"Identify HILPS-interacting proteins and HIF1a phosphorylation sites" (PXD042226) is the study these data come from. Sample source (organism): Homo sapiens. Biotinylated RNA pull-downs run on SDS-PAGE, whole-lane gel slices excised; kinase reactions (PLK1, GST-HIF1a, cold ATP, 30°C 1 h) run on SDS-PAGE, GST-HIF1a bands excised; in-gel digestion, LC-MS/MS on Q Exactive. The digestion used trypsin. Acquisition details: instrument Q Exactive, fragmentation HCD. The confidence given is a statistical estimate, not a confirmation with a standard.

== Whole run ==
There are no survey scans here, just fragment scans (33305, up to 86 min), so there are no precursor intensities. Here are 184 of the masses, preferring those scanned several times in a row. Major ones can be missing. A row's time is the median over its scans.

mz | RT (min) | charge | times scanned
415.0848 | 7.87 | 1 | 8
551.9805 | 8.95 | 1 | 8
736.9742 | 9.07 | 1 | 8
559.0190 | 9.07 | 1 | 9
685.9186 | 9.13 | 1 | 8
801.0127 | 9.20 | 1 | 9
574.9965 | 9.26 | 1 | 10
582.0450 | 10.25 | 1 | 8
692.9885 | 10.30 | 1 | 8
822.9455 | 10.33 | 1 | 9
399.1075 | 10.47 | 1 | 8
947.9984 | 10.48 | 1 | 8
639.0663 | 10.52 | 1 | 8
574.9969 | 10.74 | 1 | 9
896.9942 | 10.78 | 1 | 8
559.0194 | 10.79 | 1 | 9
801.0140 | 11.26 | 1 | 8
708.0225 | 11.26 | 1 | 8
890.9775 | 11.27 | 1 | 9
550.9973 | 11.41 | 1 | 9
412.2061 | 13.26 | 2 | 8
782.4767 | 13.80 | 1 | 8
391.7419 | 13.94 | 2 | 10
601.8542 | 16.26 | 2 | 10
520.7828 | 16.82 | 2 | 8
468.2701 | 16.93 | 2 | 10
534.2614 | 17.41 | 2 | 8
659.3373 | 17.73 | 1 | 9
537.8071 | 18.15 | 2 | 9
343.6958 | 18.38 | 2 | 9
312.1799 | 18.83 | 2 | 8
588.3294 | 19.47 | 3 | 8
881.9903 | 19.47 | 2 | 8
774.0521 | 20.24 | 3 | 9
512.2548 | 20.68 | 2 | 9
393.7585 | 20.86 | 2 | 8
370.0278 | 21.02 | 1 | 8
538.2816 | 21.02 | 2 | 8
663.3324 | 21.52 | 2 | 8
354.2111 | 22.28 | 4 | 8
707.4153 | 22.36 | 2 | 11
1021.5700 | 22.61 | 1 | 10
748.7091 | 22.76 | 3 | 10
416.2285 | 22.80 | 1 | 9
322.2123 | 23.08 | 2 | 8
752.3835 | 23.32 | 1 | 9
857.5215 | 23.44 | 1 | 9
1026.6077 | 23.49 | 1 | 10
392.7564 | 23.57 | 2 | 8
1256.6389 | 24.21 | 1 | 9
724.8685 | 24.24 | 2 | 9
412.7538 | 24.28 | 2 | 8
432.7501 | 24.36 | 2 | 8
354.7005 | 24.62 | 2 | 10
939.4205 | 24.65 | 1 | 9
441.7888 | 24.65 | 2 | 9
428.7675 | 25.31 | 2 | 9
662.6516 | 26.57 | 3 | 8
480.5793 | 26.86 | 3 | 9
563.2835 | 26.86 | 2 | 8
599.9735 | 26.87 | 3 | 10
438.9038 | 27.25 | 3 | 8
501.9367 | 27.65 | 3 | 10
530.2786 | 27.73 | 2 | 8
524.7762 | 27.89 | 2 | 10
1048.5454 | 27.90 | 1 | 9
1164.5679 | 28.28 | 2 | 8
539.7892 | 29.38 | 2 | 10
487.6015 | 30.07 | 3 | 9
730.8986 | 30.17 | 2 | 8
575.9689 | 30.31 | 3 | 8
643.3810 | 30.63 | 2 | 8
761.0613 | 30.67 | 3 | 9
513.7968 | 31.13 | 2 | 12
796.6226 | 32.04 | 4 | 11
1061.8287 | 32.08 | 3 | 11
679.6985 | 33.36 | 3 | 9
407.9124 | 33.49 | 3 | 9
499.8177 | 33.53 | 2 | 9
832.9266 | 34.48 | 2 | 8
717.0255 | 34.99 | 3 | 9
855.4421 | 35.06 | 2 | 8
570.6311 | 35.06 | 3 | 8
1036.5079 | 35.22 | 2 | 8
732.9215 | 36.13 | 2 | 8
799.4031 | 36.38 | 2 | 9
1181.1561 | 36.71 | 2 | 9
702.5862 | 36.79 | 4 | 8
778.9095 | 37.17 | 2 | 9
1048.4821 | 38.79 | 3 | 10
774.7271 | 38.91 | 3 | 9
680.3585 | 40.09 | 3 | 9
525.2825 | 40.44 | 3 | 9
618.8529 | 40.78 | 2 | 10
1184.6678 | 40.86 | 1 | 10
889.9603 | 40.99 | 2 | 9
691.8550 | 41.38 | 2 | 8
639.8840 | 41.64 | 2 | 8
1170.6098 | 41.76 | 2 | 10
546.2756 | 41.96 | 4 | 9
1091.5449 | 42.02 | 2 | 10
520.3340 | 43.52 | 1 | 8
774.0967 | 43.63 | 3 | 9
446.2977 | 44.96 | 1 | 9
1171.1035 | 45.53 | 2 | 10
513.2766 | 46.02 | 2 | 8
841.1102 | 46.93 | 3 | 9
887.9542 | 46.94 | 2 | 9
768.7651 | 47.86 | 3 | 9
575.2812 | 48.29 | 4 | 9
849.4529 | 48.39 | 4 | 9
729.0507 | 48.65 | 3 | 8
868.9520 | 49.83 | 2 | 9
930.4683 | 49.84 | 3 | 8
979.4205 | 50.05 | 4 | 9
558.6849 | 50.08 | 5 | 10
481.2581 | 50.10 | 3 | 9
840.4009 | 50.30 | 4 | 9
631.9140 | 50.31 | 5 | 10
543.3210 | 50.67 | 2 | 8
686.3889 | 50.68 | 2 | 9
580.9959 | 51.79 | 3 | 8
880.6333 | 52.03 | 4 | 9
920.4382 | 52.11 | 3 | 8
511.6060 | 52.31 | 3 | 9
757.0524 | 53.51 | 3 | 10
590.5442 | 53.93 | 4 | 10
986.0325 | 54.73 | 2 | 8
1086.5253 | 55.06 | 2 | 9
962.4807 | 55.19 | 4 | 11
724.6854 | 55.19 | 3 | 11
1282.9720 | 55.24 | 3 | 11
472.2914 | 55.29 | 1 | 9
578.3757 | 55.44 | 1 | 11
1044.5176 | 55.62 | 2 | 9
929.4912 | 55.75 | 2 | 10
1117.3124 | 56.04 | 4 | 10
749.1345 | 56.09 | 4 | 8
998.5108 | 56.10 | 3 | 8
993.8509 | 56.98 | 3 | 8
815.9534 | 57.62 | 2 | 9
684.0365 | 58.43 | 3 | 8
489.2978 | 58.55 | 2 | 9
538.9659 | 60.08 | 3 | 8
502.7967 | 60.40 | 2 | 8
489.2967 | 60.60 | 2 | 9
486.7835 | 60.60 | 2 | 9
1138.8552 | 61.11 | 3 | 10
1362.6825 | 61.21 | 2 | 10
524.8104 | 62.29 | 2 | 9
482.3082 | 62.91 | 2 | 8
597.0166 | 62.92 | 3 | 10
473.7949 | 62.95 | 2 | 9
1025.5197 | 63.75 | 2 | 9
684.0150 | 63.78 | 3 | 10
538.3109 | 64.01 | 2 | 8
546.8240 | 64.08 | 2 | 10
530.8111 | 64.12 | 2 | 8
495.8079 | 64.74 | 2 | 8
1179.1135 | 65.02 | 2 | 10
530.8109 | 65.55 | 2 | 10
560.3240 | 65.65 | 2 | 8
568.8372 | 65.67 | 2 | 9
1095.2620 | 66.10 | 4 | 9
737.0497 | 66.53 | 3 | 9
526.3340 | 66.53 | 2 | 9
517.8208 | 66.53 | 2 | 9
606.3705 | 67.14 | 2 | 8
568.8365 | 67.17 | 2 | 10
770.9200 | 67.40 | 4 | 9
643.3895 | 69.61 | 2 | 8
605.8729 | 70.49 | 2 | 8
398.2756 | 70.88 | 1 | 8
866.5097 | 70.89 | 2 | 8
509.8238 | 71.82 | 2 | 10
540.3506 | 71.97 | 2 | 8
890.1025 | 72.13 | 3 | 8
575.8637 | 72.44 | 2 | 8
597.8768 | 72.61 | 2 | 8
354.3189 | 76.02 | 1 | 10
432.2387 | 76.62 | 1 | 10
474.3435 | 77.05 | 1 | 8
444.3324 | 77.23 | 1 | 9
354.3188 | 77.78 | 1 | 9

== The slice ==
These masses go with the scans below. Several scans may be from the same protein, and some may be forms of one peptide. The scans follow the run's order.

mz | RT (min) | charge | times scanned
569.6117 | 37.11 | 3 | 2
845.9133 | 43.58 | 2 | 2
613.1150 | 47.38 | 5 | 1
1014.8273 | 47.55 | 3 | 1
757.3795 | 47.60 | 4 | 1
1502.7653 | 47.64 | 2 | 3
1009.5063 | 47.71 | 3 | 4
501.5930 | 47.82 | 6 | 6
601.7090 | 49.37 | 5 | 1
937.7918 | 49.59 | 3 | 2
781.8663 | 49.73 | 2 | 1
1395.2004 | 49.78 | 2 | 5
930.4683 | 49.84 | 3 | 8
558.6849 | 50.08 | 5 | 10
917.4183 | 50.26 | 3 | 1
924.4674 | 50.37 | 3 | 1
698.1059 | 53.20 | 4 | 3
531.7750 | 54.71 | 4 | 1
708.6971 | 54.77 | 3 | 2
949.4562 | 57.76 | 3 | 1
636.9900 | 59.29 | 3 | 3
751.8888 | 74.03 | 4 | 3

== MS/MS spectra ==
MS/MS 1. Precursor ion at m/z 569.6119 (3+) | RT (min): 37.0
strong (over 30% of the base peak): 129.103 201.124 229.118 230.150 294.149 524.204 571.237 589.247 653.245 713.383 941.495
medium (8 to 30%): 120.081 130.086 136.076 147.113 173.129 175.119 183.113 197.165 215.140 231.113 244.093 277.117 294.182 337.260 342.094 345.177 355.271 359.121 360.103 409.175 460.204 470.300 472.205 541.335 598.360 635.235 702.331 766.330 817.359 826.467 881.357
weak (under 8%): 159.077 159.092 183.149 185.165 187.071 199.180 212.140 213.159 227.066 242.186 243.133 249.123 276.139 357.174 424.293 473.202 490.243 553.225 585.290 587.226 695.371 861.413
Best match: KLLDAGDLDIEDDM[+15.9949]K, 0.99
From: Hypoxia-inducible factor 1-alpha (HIF1A, Q16665)
Assigned peaks:
- y1, 147.11
- y2, 294.15
- y3, 409.18
- y4, 524.20
- y5, 653.25
- y6, 766.33
- y7, 881.36
- b2, 242.19
- b3, 355.27
- b4, 470.30
- b5, 541.34
- b6, 598.36
- b7, 713.38
- b8, 826.47
- b9, 941.50
- y1-H2O, 129.10
- y1-NH3, 130.09
- y2-CH4SO, 230.15
- y2-H2O, 276.14
- y3-CH4SO, 345.18
- y4-CH4SO, 460.20
- y5-CH4SO, 589.25
- y5-H2O, 635.24
- y6-CH4SO, 702.33
- y7-CH4SO, 817.36
- b3-H2O, 337.26
- b7-H2O, 695.37
- int. DA-CO, 159.08
- int. DA, 187.07
- int. LD-CO, 201.12
- int. IE-CO, 215.14
- int. LD, 229.12
- int. IE, 243.13
- int. DAG, 244.09
- int. EDD-H2O, 342.09
- int. LDAG, 357.17
- int. DAGD, 359.12
- int. EDD, 360.10

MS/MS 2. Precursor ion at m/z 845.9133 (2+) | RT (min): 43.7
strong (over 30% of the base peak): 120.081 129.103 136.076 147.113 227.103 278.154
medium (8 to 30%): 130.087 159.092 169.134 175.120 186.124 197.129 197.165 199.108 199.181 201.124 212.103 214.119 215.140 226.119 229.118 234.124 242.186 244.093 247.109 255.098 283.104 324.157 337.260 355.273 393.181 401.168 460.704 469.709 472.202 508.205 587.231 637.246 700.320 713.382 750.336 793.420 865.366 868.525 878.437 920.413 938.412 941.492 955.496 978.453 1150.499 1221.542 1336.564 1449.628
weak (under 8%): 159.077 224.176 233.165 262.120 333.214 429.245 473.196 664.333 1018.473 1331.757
Against scan 1, this peptide measures about 16.00 Da lighter. Shared peaks include that scan's b2, b3, b7, b9 and y1. Moved by the same mass: scan 1's y2 to 278.15, y3 to 393.18, y4 to 508.21, y5 to 637.25, y6 to 750.34.
Best match: KLLDAGDLDIEDDMK, 0.99
From: Hypoxia-inducible factor 1-alpha (HIF1A, Q16665)
Assigned peaks:
- y1, 147.11
- y2, 278.15
- y3, 393.18
- y4, 508.21
- y5, 637.25
- y6, 750.34
- y7, 865.37
- y8, 978.45
- y10, 1150.50
- y11, 1221.54
- y12, 1336.56
- y13, 1449.63
- b2, 242.19
- b3, 355.27
- b7, 713.38
- b9, 941.49
- y1-H2O, 129.10
- y1-NH3, 130.09
- b2-H2O, 224.18
- b3-H2O, 337.26
- int. DAG, 244.09
- int. GDLD, 401.17

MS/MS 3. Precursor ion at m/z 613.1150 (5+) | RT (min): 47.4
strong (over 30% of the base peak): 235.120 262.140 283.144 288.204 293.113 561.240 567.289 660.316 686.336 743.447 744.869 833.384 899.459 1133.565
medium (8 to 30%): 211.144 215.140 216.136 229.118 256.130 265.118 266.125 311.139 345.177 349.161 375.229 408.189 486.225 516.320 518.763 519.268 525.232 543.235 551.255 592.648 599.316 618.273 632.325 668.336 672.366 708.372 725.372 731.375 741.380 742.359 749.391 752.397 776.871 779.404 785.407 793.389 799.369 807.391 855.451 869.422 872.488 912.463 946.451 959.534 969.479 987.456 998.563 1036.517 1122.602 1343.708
Best match: unknown

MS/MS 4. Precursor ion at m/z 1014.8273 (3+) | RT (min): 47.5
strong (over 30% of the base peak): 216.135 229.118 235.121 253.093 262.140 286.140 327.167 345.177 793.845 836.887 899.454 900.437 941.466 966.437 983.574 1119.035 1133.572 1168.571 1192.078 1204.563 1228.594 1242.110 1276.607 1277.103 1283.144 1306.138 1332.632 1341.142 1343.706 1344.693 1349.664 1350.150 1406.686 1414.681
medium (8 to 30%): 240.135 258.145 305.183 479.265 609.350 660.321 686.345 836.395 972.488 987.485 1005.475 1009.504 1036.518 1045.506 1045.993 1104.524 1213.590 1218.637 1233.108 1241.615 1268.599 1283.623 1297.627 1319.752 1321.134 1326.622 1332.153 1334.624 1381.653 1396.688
Best match: unknown

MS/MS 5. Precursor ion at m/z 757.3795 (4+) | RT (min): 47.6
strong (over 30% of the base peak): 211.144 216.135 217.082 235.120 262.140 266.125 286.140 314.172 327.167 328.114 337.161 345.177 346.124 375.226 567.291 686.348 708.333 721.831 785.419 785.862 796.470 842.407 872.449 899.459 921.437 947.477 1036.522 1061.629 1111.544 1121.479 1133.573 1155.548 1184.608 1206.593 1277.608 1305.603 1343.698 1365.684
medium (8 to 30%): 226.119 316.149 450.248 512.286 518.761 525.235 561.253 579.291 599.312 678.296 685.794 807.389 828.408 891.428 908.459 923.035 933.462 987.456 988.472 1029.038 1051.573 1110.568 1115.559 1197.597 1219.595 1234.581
Best match: SKESEVFYELAHQLPLPHNVSSHLDK plus a sodium ion in place of a proton (+21.982 Da), site not determined, 0.90
From: Hypoxia-inducible factor 1-alpha (HIF1A, Q16665)
Assigned peaks:
- y2, 262.14
- y3, 375.23
- y4, 512.29
- y5, 599.31
- y6, 686.35
- y7, 785.42
- y8, 899.46
- y9, 1036.52
- y9++, 518.76
- y10, 1133.57
- y10++, 567.29
- y12, 1343.70
- y18++, 1029.04
- y19++, 1110.57
- b2, 216.14
- b3, 345.18
- b5, 561.25
- b7, 807.39
- b9, 1121.48
- b11, 1305.60
- b12++, 721.83
- b13++, 785.86
- b14++, 842.41
- b16++, 947.48
- y10-H2O, 1115.56
- b3-H2O, 327.17
- a11, 1277.61
- int. LP, 211.14
- int. ES, 217.08
- int. PH, 235.12
- int. HQ, 266.13
- int. SEV, 316.15
- int. ESE-H2O, 328.11
- int. AHQ, 337.16
- int. ESE, 346.12
- int. LAHQ, 450.25

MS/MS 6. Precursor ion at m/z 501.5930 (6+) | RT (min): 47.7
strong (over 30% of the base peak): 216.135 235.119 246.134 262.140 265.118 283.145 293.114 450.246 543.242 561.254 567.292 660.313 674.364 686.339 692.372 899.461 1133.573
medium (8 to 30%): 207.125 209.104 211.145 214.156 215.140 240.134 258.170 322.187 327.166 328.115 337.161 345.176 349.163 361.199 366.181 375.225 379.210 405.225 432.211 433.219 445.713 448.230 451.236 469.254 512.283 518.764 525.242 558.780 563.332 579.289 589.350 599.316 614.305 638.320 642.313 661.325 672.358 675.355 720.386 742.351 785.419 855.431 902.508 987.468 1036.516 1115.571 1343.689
Against scan 5, this peptide measures about 21.97 Da lighter. Recurring here: scan 5's y5, y6, y7, y8, y9, y9++, y10 and y10++.
Best match: SKESEVFYELAHQLPLPHNVSSHLDK, 0.99
From: Hypoxia-inducible factor 1-alpha (HIF1A, Q16665)
Assigned peaks:
- y2, 262.14
- y3, 375.23
- y4, 512.28
- y5, 599.32
- y6, 686.34
- y7, 785.42
- y8, 899.46
- y9, 1036.52
- y9++, 518.76
- y10, 1133.57
- y10++, 567.29
- y12++, 672.36
- b2, 216.14
- b3, 345.18
- b4, 432.21
- b5, 561.25
- b6, 660.31
- b11++, 642.31
- y10-H2O, 1115.57
- y10-NH3++, 558.78
- y13-NH3++, 720.39
- b3-H2O, 327.17
- b5-H2O, 543.24
- int. PH-CO, 207.13
- int. AH, 209.10
- int. LP, 211.15
- int. PH, 235.12
- int. YE-CO, 265.12
- int. YE, 293.11
- int. LAH, 322.19
- int. AHQ, 337.16
- int. PHN, 349.16
- int. HQL, 379.21
- int. PHNV, 448.23
- int. LAHQ, 450.25

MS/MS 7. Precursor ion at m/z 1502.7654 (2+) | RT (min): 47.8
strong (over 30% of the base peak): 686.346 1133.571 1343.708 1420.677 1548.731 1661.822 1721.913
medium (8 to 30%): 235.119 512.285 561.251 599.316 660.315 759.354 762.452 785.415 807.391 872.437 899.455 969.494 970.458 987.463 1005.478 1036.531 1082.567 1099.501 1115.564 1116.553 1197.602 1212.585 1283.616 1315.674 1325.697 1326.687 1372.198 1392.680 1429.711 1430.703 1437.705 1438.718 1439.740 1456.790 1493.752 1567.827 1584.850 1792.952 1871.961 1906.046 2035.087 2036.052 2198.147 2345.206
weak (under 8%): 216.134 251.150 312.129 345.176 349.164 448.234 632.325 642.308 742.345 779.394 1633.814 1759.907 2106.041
The same neutral mass as scan 6, at another charge and at about the same time. The peaks in common include that scan's b6, y4, y5, y6, y7, y8, y9 and y10.
Best match: SKESEVFYELAHQLPLPHNVSSHLDK, 0.98
From: Hypoxia-inducible factor 1-alpha (HIF1A, Q16665)
Assigned peaks:
- y4, 512.29
- y5, 599.32
- y6, 686.35
- y7, 785.42
- y8, 899.46
- y9, 1036.53
- y10, 1133.57
- y12, 1343.71
- y13, 1456.79
- y14, 1584.85
- y15, 1721.91
- y16, 1792.95
- y17, 1906.05
- y18, 2035.09
- y19, 2198.15
- y20, 2345.21
- b2, 216.13
- b3, 345.18
- b5, 561.25
- b6, 660.32
- b7, 807.39
- b8, 970.46
- b9, 1099.50
- b10, 1212.59
- b11, 1283.62
- b12, 1420.68
- b13, 1548.73
- b14, 1661.82
- b16, 1871.96
- b24++, 1372.20
- b25++, 1429.71
- y10-H2O, 1115.56
- y10-NH3, 1116.55
- y12-H2O, 1325.70
- y12-NH3, 1326.69
- y14-NH3, 1567.83
- b6-H2O, 642.31
- a6, 632.33
- a7, 779.39
- a12, 1392.68
- precursor-H2O++, 1493.75
- int. PH, 235.12
- int. HL, 251.15
- int. SSH, 312.13
- int. PHN, 349.16
- int. PHNV, 448.23

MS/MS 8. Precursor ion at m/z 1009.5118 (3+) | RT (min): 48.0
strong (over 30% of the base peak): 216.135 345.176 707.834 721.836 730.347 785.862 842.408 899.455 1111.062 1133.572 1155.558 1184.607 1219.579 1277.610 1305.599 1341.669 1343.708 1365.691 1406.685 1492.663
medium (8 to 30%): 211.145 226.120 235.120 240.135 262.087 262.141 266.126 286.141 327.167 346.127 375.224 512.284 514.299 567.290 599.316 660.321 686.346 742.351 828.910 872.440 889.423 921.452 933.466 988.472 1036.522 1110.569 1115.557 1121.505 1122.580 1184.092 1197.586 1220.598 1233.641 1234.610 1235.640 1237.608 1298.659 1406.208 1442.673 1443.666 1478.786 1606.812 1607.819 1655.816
Same neutral mass as scan 5, at another charge and at about the same time. The peaks in common include scan 5's y5, y6, y8, y9, y10, y10++, y12 and y19++.
Best match: SKESEVFYELAHQLPLPHNVSSHLDK, carrying a sodium ion in place of a proton (+21.982 Da) at an undetermined site, 0.90
From: Hypoxia-inducible factor 1-alpha (HIF1A, Q16665)
Assigned peaks:
- y2, 262.14
- y3, 375.22
- y4, 512.28
- y5, 599.32
- y6, 686.35
- y8, 899.46
- y9, 1036.52
- y10, 1133.57
- y10++, 567.29
- y12, 1343.71
- y19++, 1110.57
- y20++, 1184.09
- y21++, 1233.64
- y23++, 1341.67
- y24++, 1406.21
- b2, 216.14
- b3, 345.18
- b6, 660.32
- b11, 1305.60
- b12, 1442.67
- b12++, 721.84
- b13++, 785.86
- b14++, 842.41
- y10-H2O, 1115.56
- b3-H2O, 327.17
- a11, 1277.61
- int. LP, 211.15
- int. PH, 235.12
- int. HQ, 266.13
- int. ESE, 346.13
- y19++ isotope, 1111.06
- b12 isotope, 1443.67

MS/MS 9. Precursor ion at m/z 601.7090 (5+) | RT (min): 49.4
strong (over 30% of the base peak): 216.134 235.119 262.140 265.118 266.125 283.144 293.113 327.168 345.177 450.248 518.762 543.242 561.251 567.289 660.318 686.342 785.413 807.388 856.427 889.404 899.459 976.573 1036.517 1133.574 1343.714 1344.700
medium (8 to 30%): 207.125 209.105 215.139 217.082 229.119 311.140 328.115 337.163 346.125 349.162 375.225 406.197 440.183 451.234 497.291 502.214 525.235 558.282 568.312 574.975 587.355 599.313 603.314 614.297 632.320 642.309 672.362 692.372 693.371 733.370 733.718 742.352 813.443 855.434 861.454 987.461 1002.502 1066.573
Same neutral mass as scan 6, in a different charge state, but 2 min later. Shared peaks include scan 6's y6, y7, y8, y9, y9++, y10, y10++ and y12++.
Best match: SKESEVFYELAHQLPLPHNVSSHLDK, 0.99
From: Hypoxia-inducible factor 1-alpha (HIF1A, Q16665)
Assigned peaks:
- y2, 262.14
- y3, 375.23
- y5, 599.31
- y6, 686.34
- y7, 785.41
- y8, 899.46
- y9, 1036.52
- y9++, 518.76
- y10, 1133.57
- y10++, 567.29
- y12, 1343.71
- y12++, 672.36
- y15++, 861.45
- y19+++, 733.37
- b2, 216.13
- b3, 345.18
- b5, 561.25
- b6, 660.32
- b7, 807.39
- b11++, 642.31
- y10-H2O++, 558.28
- b3-H2O, 327.17
- b5-H2O, 543.24
- int. PH-CO, 207.13
- int. AH, 209.11
- int. ES, 217.08
- int. EV, 229.12
- int. PH, 235.12
- int. YE-CO, 265.12
- int. HQ, 266.13
- int. FY-CO, 283.14
- int. YE, 293.11
- int. FY, 311.14
- int. ESE-H2O, 328.12
- int. AHQ, 337.16
- int. ESE, 346.13
- int. PHN, 349.16
- int. YEL, 406.20
- int. FYE, 440.18
- int. LAHQ, 450.25
- int. ELAH, 451.23

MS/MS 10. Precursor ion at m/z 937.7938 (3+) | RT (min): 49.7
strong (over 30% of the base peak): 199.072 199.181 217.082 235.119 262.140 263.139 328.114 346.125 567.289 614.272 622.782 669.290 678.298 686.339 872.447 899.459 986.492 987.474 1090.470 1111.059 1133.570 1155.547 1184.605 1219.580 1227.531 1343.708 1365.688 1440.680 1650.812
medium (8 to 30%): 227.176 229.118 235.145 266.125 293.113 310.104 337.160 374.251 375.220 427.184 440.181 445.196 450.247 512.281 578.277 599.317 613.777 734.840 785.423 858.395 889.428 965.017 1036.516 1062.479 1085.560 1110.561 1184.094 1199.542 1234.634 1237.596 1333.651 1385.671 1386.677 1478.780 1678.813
Relative to scan 5, the neutral mass is about 215.13 Da lighter. The peaks in common include scan 5's y5, y7, y8, y9, y10, y10++, y12 and y19++. Shifted by that mass, divided by the ion's charge: that scan's b5 to 346.13 (b3 here), b11 to 1090.47 (b9 here), b12++ to 614.27 (b10++ here), b13++ to 678.30 (b11++ here), b14++ to 734.84 (b12++ here).
Best match: ESEVFYELAHQLPLPHNVSSHLDK and a sodium ion in place of a proton (+21.982 Da), position not fixed by the fragments, 0.90
From: Hypoxia-inducible factor 1-alpha (HIF1A, Q16665)
Assigned peaks:
- y2, 262.14
- y3, 375.22
- y4, 512.28
- y5, 599.32
- y7, 785.42
- y8, 899.46
- y9, 1036.52
- y10, 1133.57
- y10++, 567.29
- y12, 1343.71
- y19++, 1110.56
- y20++, 1184.09
- b2, 217.08
- b3, 346.13
- b4, 445.20
- b9, 1090.47
- b10, 1227.53
- b10++, 614.27
- b11++, 678.30
- b12++, 734.84
- b14, 1678.81
- b2-H2O, 199.07
- b3-H2O, 328.11
- b4-H2O, 427.18
- b11-H2O++, 669.29
- a9, 1062.48
- a10, 1199.54
- a14, 1650.81
- int. EV, 229.12
- int. PH, 235.12
- int. HQ, 266.13
- int. AHQ, 337.16
- int. LAHQ, 450.25
- y19++ isotope, 1111.06
- y20++ isotope, 1184.61

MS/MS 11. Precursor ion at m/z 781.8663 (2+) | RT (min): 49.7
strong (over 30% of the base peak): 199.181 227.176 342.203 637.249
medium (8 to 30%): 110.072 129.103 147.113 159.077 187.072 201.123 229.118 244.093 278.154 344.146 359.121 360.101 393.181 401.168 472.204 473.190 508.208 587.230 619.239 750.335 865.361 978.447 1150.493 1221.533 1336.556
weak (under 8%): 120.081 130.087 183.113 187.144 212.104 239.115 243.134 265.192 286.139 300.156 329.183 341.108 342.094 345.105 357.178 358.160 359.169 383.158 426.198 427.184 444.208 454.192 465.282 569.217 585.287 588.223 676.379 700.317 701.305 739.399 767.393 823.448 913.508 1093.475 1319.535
Compared with scan 2, this peptide measures about 128.09 Da lighter. The peaks in common include scan 2's y4, y5, y6, y7, y8, y10, y11 and y12. Shifted by that mass: that scan's b3 to 227.18 (b2 here), b7 to 585.29 (b6 here).
Best match: LLDAGDLDIEDDMK, 0.99
From: Hypoxia-inducible factor 1-alpha (HIF1A, Q16665)
Assigned peaks:
- y1, 147.11
- y2, 278.15
- y3, 393.18
- y4, 508.21
- y5, 637.25
- y6, 750.34
- y7, 865.36
- y8, 978.45
- y9, 1093.48
- y10, 1150.49
- y11, 1221.53
- y12, 1336.56
- b2, 227.18
- b3, 342.20
- b6, 585.29
- y1-H2O, 129.10
- y1-NH3, 130.09
- y5-H2O, 619.24
- y12-NH3, 1319.54
- a2, 199.18
- int. DA-CO, 159.08
- int. DA, 187.07
- int. LD-CO, 201.12
- int. LD, 229.12
- int. IE, 243.13
- int. DAG, 244.09
- int. GDL, 286.14
- int. LDA, 300.16
- int. EDD-H2O, 342.09
- int. DLD, 344.15
- int. LDAG, 357.18
- int. DIE, 358.16
- int. DAGD, 359.12
- int. EDD, 360.10
- int. GDLD, 401.17
- int. DIED, 473.19

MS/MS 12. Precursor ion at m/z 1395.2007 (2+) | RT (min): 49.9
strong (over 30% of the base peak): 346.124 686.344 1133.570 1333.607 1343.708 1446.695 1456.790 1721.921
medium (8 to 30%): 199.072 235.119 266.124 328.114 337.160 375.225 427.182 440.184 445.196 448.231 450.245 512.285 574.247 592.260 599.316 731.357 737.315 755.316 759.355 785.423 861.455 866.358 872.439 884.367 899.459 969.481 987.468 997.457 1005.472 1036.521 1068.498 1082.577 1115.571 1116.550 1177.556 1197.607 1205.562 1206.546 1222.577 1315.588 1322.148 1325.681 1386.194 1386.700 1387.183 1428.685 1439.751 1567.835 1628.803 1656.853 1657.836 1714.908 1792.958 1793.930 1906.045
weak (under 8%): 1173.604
Relative to scan 10, the neutral mass is about 21.97 Da lighter. Recurring here: that scan's y3, y4, y5, y7, y8, y9, y10 and y12. Moved by the same mass: scan 10's b9 to 1068.50, b10 to 1205.56, b14 to 1656.85.
Best match: ESEVFYELAHQLPLPHNVSSHLDK, 0.99
From: Hypoxia-inducible factor 1-alpha (HIF1A, Q16665)
Assigned peaks:
- y3, 375.23
- y4, 512.29
- y5, 599.32
- y6, 686.34
- y7, 785.42
- y8, 899.46
- y9, 1036.52
- y10, 1133.57
- y12, 1343.71
- y13, 1456.79
- y15, 1721.92
- y15++, 861.46
- y16, 1792.96
- y17, 1906.05
- b3, 346.12
- b4, 445.20
- b5, 592.26
- b6, 755.32
- b7, 884.37
- b8, 997.46
- b9, 1068.50
- b10, 1205.56
- b11, 1333.61
- b12, 1446.70
- b14, 1656.85
- b23++, 1322.15
- y10-H2O, 1115.57
- y10-NH3, 1116.55
- y12-H2O, 1325.68
- y13-NH3, 1439.75
- y14-NH3, 1567.84
- b2-H2O, 199.07
- b3-H2O, 328.11
- b4-H2O, 427.18
- b5-H2O, 574.25
- b6-H2O, 737.32
- b7-H2O, 866.36
- b11-H2O, 1315.59
- b12-H2O, 1428.69
- a10, 1177.56
- precursor-H2O++, 1386.19
- precursor-NH3++, 1386.70
- int. PH, 235.12
- int. HQ, 266.12
- int. AHQ, 337.16
- int. FYE, 440.18
- int. PHNV, 448.23
- int. LAHQ, 450.25

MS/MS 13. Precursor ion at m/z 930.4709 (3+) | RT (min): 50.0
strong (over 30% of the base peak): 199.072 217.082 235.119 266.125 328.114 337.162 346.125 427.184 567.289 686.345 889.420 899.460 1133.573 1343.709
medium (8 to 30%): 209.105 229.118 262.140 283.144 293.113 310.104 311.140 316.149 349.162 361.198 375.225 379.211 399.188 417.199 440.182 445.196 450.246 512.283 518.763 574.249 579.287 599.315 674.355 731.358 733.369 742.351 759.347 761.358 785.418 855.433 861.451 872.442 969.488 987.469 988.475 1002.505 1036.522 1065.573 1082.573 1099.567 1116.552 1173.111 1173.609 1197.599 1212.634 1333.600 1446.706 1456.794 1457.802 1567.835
The same neutral mass as scan 12, in a different charge state and at about the same time. Recurring here: scan 12's y6, y7, y8, y9, y10, y12, y13 and y15++.
Best match: ESEVFYELAHQLPLPHNVSSHLDK, 0.99
From: Hypoxia-inducible factor 1-alpha (HIF1A, Q16665)
Assigned peaks:
- y2, 262.14
- y3, 375.23
- y4, 512.28
- y5, 599.32
- y6, 686.35
- y7, 785.42
- y8, 899.46
- y9, 1036.52
- y9++, 518.76
- y10, 1133.57
- y10++, 567.29
- y12, 1343.71
- y13, 1456.79
- y15++, 861.45
- y19++, 1099.57
- y20++, 1173.11
- b2, 217.08
- b3, 346.13
- b4, 445.20
- b11, 1333.60
- b12, 1446.71
- y10-NH3, 1116.55
- y14-NH3, 1567.84
- b2-H2O, 199.07
- b3-H2O, 328.11
- b4-H2O, 427.18
- b5-H2O, 574.25
- a4, 417.20
- int. AH, 209.11
- int. EV, 229.12
- int. PH, 235.12
- int. HQ, 266.13
- int. FY-CO, 283.14
- int. YE, 293.11
- int. FY, 311.14
- int. SEV, 316.15
- int. AHQ, 337.16
- int. PHN, 349.16
- int. HQL, 379.21
- int. FYE, 440.18
- int. LAHQ, 450.25
- y20++ isotope, 1173.61
- y13 isotope, 1457.80

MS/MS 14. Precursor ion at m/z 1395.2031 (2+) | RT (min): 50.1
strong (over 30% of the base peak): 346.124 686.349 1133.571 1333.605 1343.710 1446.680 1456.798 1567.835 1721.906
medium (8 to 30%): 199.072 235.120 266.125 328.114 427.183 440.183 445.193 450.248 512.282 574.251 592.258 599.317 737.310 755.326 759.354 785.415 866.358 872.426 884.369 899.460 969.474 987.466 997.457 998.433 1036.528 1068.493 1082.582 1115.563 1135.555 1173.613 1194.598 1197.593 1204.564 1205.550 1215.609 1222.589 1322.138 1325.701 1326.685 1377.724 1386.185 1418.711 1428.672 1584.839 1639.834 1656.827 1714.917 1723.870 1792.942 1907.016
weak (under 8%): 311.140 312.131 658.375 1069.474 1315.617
The same neutral mass as scan 13, in a different charge state and at about the same time. The peaks in common include that scan's y5, y6, y7, y8, y9, y10, y12 and y13.
Best match: ESEVFYELAHQLPLPHNVSSHLDK, 0.99
From: Hypoxia-inducible factor 1-alpha (HIF1A, Q16665)
Assigned peaks:
- y4, 512.28
- y5, 599.32
- y6, 686.35
- y7, 785.42
- y8, 899.46
- y9, 1036.53
- y10, 1133.57
- y12, 1343.71
- y13, 1456.80
- y14, 1584.84
- y15, 1721.91
- y16, 1792.94
- b3, 346.12
- b4, 445.19
- b5, 592.26
- b6, 755.33
- b7, 884.37
- b8, 997.46
- b9, 1068.49
- b10, 1205.55
- b11, 1333.61
- b12, 1446.68
- b14, 1656.83
- b23++, 1322.14
- y10-H2O, 1115.56
- y12-H2O, 1325.70
- y12-NH3, 1326.69
- y14-NH3, 1567.84
- b2-H2O, 199.07
- b3-H2O, 328.11
- b4-H2O, 427.18
- b5-H2O, 574.25
- b6-H2O, 737.31
- b7-H2O, 866.36
- b12-H2O, 1428.67
- precursor-H2O++, 1386.19
- int. PH, 235.12
- int. HQ, 266.13
- int. FY, 311.14
- int. SSH, 312.13
- int. FYE, 440.18
- int. LAHQ, 450.25

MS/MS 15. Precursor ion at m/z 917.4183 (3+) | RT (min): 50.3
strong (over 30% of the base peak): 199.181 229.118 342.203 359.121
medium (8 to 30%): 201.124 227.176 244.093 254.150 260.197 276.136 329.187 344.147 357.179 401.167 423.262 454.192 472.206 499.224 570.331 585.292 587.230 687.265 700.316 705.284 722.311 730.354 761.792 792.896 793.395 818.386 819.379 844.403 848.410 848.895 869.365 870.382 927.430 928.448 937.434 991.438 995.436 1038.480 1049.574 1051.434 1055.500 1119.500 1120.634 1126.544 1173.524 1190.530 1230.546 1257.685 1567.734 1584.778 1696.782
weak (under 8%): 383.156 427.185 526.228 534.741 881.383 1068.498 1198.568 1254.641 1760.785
Relative to scan 11, this peptide measures about 1187.52 Da heavier. Recurring here: scan 11's b2, b3 and b6.
Best match: LLDAGDLDIEDDM[+15.9949]KAQM[+15.9949]NC[+57.0215]FYLK, 0.99
From: Hypoxia-inducible factor 1-alpha (HIF1A, Q16665)
Assigned peaks:
- y2, 260.20
- y3, 423.26
- y4, 570.33
- y5, 730.35
- y6, 844.40
- y7, 991.44
- y8, 1119.50
- y9, 1190.53
- b2, 227.18
- b3, 342.20
- b6, 585.29
- y8-CH4SO, 1055.50
- y9-CH4SO, 1126.54
- a2, 199.18
- int. DAG, 244.09
- int. DLD, 344.15
- int. LDAG, 357.18
- int. DAGD, 359.12
- int. GDLD, 401.17

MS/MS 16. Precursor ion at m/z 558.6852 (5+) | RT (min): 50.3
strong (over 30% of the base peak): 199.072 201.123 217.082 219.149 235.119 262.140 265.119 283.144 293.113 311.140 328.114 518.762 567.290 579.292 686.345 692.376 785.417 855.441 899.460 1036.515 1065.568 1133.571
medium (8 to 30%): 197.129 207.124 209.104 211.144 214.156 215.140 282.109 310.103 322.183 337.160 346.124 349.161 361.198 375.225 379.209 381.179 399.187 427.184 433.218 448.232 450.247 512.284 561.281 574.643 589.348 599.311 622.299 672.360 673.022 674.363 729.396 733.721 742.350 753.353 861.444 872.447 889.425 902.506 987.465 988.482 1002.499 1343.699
The same neutral mass as scan 13, in a different charge state and at about the same time. Shared peaks include scan 13's y6, y7, y8, y9, y9++, y10, y10++ and y12.
Best match: ESEVFYELAHQLPLPHNVSSHLDK, 0.99
From: Hypoxia-inducible factor 1-alpha (HIF1A, Q16665)
Assigned peaks:
- y2, 262.14
- y3, 375.23
- y4, 512.28
- y5, 599.31
- y6, 686.35
- y7, 785.42
- y8, 899.46
- y9, 1036.52
- y9++, 518.76
- y10, 1133.57
- y10++, 567.29
- y12, 1343.70
- y12++, 672.36
- y15+++, 574.64
- b2, 217.08
- b3, 346.12
- b2-H2O, 199.07
- b3-H2O, 328.11
- b4-H2O, 427.18
- int. PH-CO, 207.12
- int. AH, 209.10
- int. LP, 211.14
- int. PH, 235.12
- int. YE-CO, 265.12
- int. FY-CO, 283.14
- int. YE, 293.11
- int. FY, 311.14
- int. AHQ, 337.16
- int. PHN, 349.16
- int. HQL, 379.21
- int. PHNV, 448.23
- int. LAHQ, 450.25
- int. PHNVSS, 622.30

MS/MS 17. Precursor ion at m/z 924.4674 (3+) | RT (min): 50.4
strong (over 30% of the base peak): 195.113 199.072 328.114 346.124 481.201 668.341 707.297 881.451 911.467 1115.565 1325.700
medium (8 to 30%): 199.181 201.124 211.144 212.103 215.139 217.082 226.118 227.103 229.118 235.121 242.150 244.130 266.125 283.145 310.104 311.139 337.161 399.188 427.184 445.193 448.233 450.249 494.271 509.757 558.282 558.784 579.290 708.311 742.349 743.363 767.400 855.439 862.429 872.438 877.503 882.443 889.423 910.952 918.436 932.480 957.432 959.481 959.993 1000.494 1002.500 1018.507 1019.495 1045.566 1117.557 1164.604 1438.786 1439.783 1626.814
Compared with scan 12, the neutral mass is about 18.01 Da lighter. Shared peaks include scan 12's b3 and b4. Shifted by that mass: scan 12's y4 to 494.27, y6 to 668.34, y7 to 767.40, y8 to 881.45, y9 to 1018.51.
Best match: ESEVFYELAHQLPLPHNVSSHLD[-18.0106]K, 0.85
From: Hypoxia-inducible factor 1-alpha (HIF1A, Q16665)
Assigned peaks:
- y2, 244.13
- y4, 494.27
- y6, 668.34
- y7, 767.40
- y8, 881.45
- y9, 1018.51
- y9++, 509.76
- y10, 1115.57
- y10++, 558.28
- y12, 1325.70
- y13, 1438.79
- b2, 217.08
- b3, 346.12
- b4, 445.19
- y2-H2O, 226.12
- y2-NH3, 227.10
- y9-H2O, 1000.49
- b2-H2O, 199.07
- b3-H2O, 328.11
- b4-H2O, 427.18
- int. EV-CO, 201.12
- int. LP, 211.14
- int. EV, 229.12
- int. PH, 235.12
- int. QL, 242.15
- int. HQ, 266.13
- int. FY-CO, 283.15
- int. FY, 311.14
- int. AHQ, 337.16
- int. PHNV, 448.23
- int. LAHQ, 450.25
- y10++ isotope, 558.78
- y13 isotope, 1439.78

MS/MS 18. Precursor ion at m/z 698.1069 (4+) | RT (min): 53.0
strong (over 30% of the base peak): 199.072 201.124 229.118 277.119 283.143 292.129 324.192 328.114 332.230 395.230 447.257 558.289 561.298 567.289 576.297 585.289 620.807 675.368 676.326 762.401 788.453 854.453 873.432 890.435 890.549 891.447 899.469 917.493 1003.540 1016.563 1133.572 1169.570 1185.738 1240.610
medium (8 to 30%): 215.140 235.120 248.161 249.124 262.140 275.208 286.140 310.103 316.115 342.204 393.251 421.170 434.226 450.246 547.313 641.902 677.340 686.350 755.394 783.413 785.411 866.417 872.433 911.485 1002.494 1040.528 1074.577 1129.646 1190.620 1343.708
Same neutral mass as scan 14, in a different charge state, but 3 min later. Recurring here: that scan's y6, y7, y8, y10 and y12.
Best match: ESEVFYELAHQLPLPHNVSSHLDK, 0.90
From: Hypoxia-inducible factor 1-alpha (HIF1A, Q16665)
Assigned peaks:
- y2, 262.14
- y6, 686.35
- y7, 785.41
- y8, 899.47
- y10, 1133.57
- y10++, 567.29
- y12, 1343.71
- y10-H2O++, 558.29
- b2-H2O, 199.07
- b3-H2O, 328.11

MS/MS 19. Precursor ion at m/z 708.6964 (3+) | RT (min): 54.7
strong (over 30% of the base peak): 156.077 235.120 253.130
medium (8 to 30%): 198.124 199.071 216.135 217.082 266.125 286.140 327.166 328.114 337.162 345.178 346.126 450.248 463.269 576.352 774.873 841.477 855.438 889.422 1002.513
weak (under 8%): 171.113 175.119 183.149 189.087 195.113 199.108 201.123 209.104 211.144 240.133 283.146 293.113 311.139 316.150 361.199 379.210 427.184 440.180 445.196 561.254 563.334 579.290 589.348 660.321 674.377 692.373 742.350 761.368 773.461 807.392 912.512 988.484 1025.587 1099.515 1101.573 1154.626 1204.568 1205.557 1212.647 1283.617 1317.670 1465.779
Relative to scan 9, the neutral mass is about 880.44 Da lighter. Recurring here: that scan's b2, b3, b5, b6 and b7. Shifted by that mass: scan 9's y9 to 156.08 (y1 here), y10 to 253.13 (y2 here), y12 to 463.27 (y4 here).
Best match: SKESEVFYELAHQLPLPH, 0.99
From: Hypoxia-inducible factor 1-alpha (HIF1A, Q16665)
Assigned peaks:
- y1, 156.08
- y2, 253.13
- y4, 463.27
- y5, 576.35
- y7, 841.48
- y8, 912.51
- y9, 1025.59
- y10, 1154.63
- b2, 216.14
- b3, 345.18
- b5, 561.25
- b6, 660.32
- b7, 807.39
- b11, 1283.62
- b13++, 774.87
- y2-H2O, 235.12
- b2-H2O, 198.12
- b2-NH3, 199.11
- b3-H2O, 327.17
- int. LP-CO, 183.15
- int. ES-CO, 189.09
- int. ES-H2O, 199.07
- int. AH, 209.10
- int. LP, 211.14
- int. ES, 217.08
- int. HQ, 266.13
- int. FY-CO, 283.15
- int. YE, 293.11
- int. FY, 311.14
- int. SEV, 316.15
- int. ESE-H2O, 328.11
- int. AHQ, 337.16
- int. ESE, 346.13
- int. HQL, 379.21
- int. FYE, 440.18
- int. ESEV, 445.20
- int. LAHQ, 450.25

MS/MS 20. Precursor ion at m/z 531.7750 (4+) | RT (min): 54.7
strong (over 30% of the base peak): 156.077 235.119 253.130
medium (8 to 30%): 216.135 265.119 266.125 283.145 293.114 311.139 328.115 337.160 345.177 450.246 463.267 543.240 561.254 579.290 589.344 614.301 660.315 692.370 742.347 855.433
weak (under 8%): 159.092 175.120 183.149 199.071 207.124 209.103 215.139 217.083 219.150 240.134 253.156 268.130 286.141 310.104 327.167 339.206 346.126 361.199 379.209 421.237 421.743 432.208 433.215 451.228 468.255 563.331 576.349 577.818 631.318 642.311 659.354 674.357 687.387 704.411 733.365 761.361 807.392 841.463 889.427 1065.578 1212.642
Same neutral mass as scan 19, in a different charge state and at about the same time. The peaks in common include scan 19's b5, b6, b7, y1, y2, y4, y5 and y7.
Best match: SKESEVFYELAHQLPLPH, 0.99
From: Hypoxia-inducible factor 1-alpha (HIF1A, Q16665)
Assigned peaks:
- y1, 156.08
- y2, 253.13
- y4, 463.27
- y5, 576.35
- y6, 704.41
- y7, 841.46
- y7++, 421.24
- y10++, 577.82
- y11++, 659.35
- b2, 216.14
- b3, 345.18
- b4, 432.21
- b5, 561.25
- b6, 660.32
- b7, 807.39
- b11++, 642.31
- y2-H2O, 235.12
- y6-NH3, 687.39
- b3-H2O, 327.17
- b5-H2O, 543.24
- int. ES-H2O, 199.07
- int. AH, 209.10
- int. ES, 217.08
- int. YE-CO, 265.12
- int. HQ, 266.13
- int. FY-CO, 283.15
- int. YE, 293.11
- int. FY, 311.14
- int. ESE-H2O, 328.12
- int. AHQ, 337.16
- int. QLP, 339.21
- int. ESE, 346.13
- int. HQL, 379.21
- int. LAHQ, 450.25
- int. ELAH, 451.23

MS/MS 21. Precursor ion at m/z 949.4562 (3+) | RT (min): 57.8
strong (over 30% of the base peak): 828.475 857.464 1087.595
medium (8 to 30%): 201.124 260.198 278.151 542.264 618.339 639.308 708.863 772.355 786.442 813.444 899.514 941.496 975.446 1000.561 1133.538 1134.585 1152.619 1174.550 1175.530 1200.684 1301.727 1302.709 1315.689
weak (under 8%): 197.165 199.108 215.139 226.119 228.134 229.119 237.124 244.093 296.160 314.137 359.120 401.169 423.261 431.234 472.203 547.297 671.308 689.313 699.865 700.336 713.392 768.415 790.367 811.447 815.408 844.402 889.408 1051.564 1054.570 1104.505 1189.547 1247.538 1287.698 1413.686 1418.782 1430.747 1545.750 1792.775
Relative to scan 2, this peptide measures about 1155.53 Da heavier. The peaks in common include scan 2's b7 and b9. Shifted by that mass: scan 2's y5 to 1792.78 (y14 here).
Best match: KLLDAGDLDIEDDMKAQMNC[+57.0215]FYLK, 0.90
From: Hypoxia-inducible factor 1-alpha (HIF1A, Q16665)
Assigned peaks:
- y2, 260.20
- y3, 423.26
- y6, 844.40
- y7, 975.45
- y9, 1174.55
- y14, 1792.78
- b7, 713.39
- b9, 941.50
- b10, 1054.57
- b13, 1413.69

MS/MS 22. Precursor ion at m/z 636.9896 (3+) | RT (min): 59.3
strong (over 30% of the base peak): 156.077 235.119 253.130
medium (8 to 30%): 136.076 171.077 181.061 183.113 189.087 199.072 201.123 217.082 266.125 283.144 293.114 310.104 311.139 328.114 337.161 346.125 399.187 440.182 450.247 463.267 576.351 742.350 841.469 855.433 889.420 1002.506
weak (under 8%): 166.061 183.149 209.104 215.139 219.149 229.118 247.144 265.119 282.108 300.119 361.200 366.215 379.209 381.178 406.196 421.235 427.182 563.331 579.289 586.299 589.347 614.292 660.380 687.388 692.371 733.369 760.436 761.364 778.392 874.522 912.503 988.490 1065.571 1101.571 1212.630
Compared with scan 19, the neutral mass is about 215.12 Da lighter. Shared peaks include that scan's y1, y2, y4, y5, y7 and y8. Moved by the same mass: scan 19's b5 to 346.13 (b3 here).
Best match: ESEVFYELAHQLPLPH, 0.99
From: Hypoxia-inducible factor 1-alpha (HIF1A, Q16665)
Assigned peaks:
- y1, 156.08
- y2, 253.13
- y3, 366.22
- y4, 463.27
- y5, 576.35
- y7, 841.47
- y7++, 421.24
- y8, 912.50
- b2, 217.08
- b3, 346.13
- y2-H2O, 235.12
- y6-NH3, 687.39
- b2-H2O, 199.07
- b3-H2O, 328.11
- b4-H2O, 427.18
- a2, 189.09
- int. EV-CO, 201.12
- int. AH, 209.10
- int. VF-CO, 219.15
- int. EV, 229.12
- int. VF, 247.14
- int. YE-CO, 265.12
- int. HQ, 266.13
- int. FY-CO, 283.14
- int. YE, 293.11
- int. FY, 311.14
- int. AHQ, 337.16
- int. HQL, 379.21
- int. YEL, 406.20
- int. FYE, 440.18
- int. LAHQ, 450.25
- imm. Y, 136.08

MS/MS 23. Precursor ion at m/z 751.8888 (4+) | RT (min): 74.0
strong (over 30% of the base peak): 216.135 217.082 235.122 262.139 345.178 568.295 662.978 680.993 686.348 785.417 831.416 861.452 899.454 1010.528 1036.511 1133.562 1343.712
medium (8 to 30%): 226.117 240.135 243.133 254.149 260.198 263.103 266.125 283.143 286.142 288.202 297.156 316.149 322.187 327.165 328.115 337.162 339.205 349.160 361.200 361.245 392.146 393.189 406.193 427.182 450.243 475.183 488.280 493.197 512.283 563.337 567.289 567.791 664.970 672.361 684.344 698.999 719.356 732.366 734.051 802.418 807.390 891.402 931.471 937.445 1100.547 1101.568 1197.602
The same neutral mass as scan 7, in a different charge state, but 26 min later. The peaks in common include scan 7's b7, y4, y6, y7, y8, y9, y10 and y12.
Best match: SKESEVFYELAHQLPLPHNVSSHLDK, 0.90
From: Hypoxia-inducible factor 1-alpha (HIF1A, Q16665)
Assigned peaks:
- y2, 262.14
- y4, 512.28
- y6, 686.35
- y7, 785.42
- y8, 899.45
- y9, 1036.51
- y10, 1133.56
- y10++, 567.29
- y12, 1343.71
- y12++, 672.36
- y15++, 861.45
- b2, 216.14
- b3, 345.18
- b7, 807.39
- b14++, 831.42
- b3-H2O, 327.17
- b19-H2O++, 1101.57
- int. SEV, 316.15
- int. LAH, 322.19
- int. AHQ, 337.16
- int. QLP, 339.21
- int. PHN, 349.16
- int. LAHQ, 450.24

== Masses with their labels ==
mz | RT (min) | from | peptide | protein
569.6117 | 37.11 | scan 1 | KLLDAGDLDIEDDM[+15.9949]K | HIF1A
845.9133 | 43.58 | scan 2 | KLLDAGDLDIEDDMK | HIF1A
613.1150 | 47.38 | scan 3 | no label | -
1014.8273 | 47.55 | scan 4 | no label | -
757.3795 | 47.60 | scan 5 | SKESEVFYELAHQLPLPHNVSSHLDK with a sodium ion in place of a proton (+21.982 Da); the site is not settled | HIF1A
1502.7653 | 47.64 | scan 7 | SKESEVFYELAHQLPLPHNVSSHLDK | HIF1A
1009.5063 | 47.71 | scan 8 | SKESEVFYELAHQLPLPHNVSSHLDK plus a sodium ion in place of a proton (+21.982 Da), site not determined | HIF1A
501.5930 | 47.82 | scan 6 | SKESEVFYELAHQLPLPHNVSSHLDK | HIF1A
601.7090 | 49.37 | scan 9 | SKESEVFYELAHQLPLPHNVSSHLDK | HIF1A
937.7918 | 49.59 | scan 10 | ESEVFYELAHQLPLPHNVSSHLDK with a sodium ion in place of a proton (+21.982 Da); the site is not settled | HIF1A
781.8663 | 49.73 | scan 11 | LLDAGDLDIEDDMK | HIF1A
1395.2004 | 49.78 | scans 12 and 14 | ESEVFYELAHQLPLPHNVSSHLDK | HIF1A
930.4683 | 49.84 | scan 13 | ESEVFYELAHQLPLPHNVSSHLDK | HIF1A
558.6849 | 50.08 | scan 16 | ESEVFYELAHQLPLPHNVSSHLDK | HIF1A
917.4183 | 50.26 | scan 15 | LLDAGDLDIEDDM[+15.9949]KAQM[+15.9949]NC[+57.0215]FYLK | HIF1A
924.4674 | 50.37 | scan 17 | ESEVFYELAHQLPLPHNVSSHLD[-18.0106]K | HIF1A
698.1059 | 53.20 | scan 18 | ESEVFYELAHQLPLPHNVSSHLDK | HIF1A
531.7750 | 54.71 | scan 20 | SKESEVFYELAHQLPLPH | HIF1A
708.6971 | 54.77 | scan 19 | SKESEVFYELAHQLPLPH | HIF1A
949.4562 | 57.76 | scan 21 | KLLDAGDLDIEDDMKAQMNC[+57.0215]FYLK | HIF1A
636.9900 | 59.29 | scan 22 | ESEVFYELAHQLPLPH | HIF1A
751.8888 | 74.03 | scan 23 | SKESEVFYELAHQLPLPHNVSSHLDK | HIF1A

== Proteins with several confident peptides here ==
- Scans 1, 2, 5, 6, 7, 8, 9, 10, 11, 12, 13, 14, 15, 16, 17, 18, 19, 20, 21, 22 and 23: 8 peptides of Hypoxia-inducible factor 1-alpha (HIF1A, Q16665). These scans cover residues 31-56 and 71-94 of its 826 residues.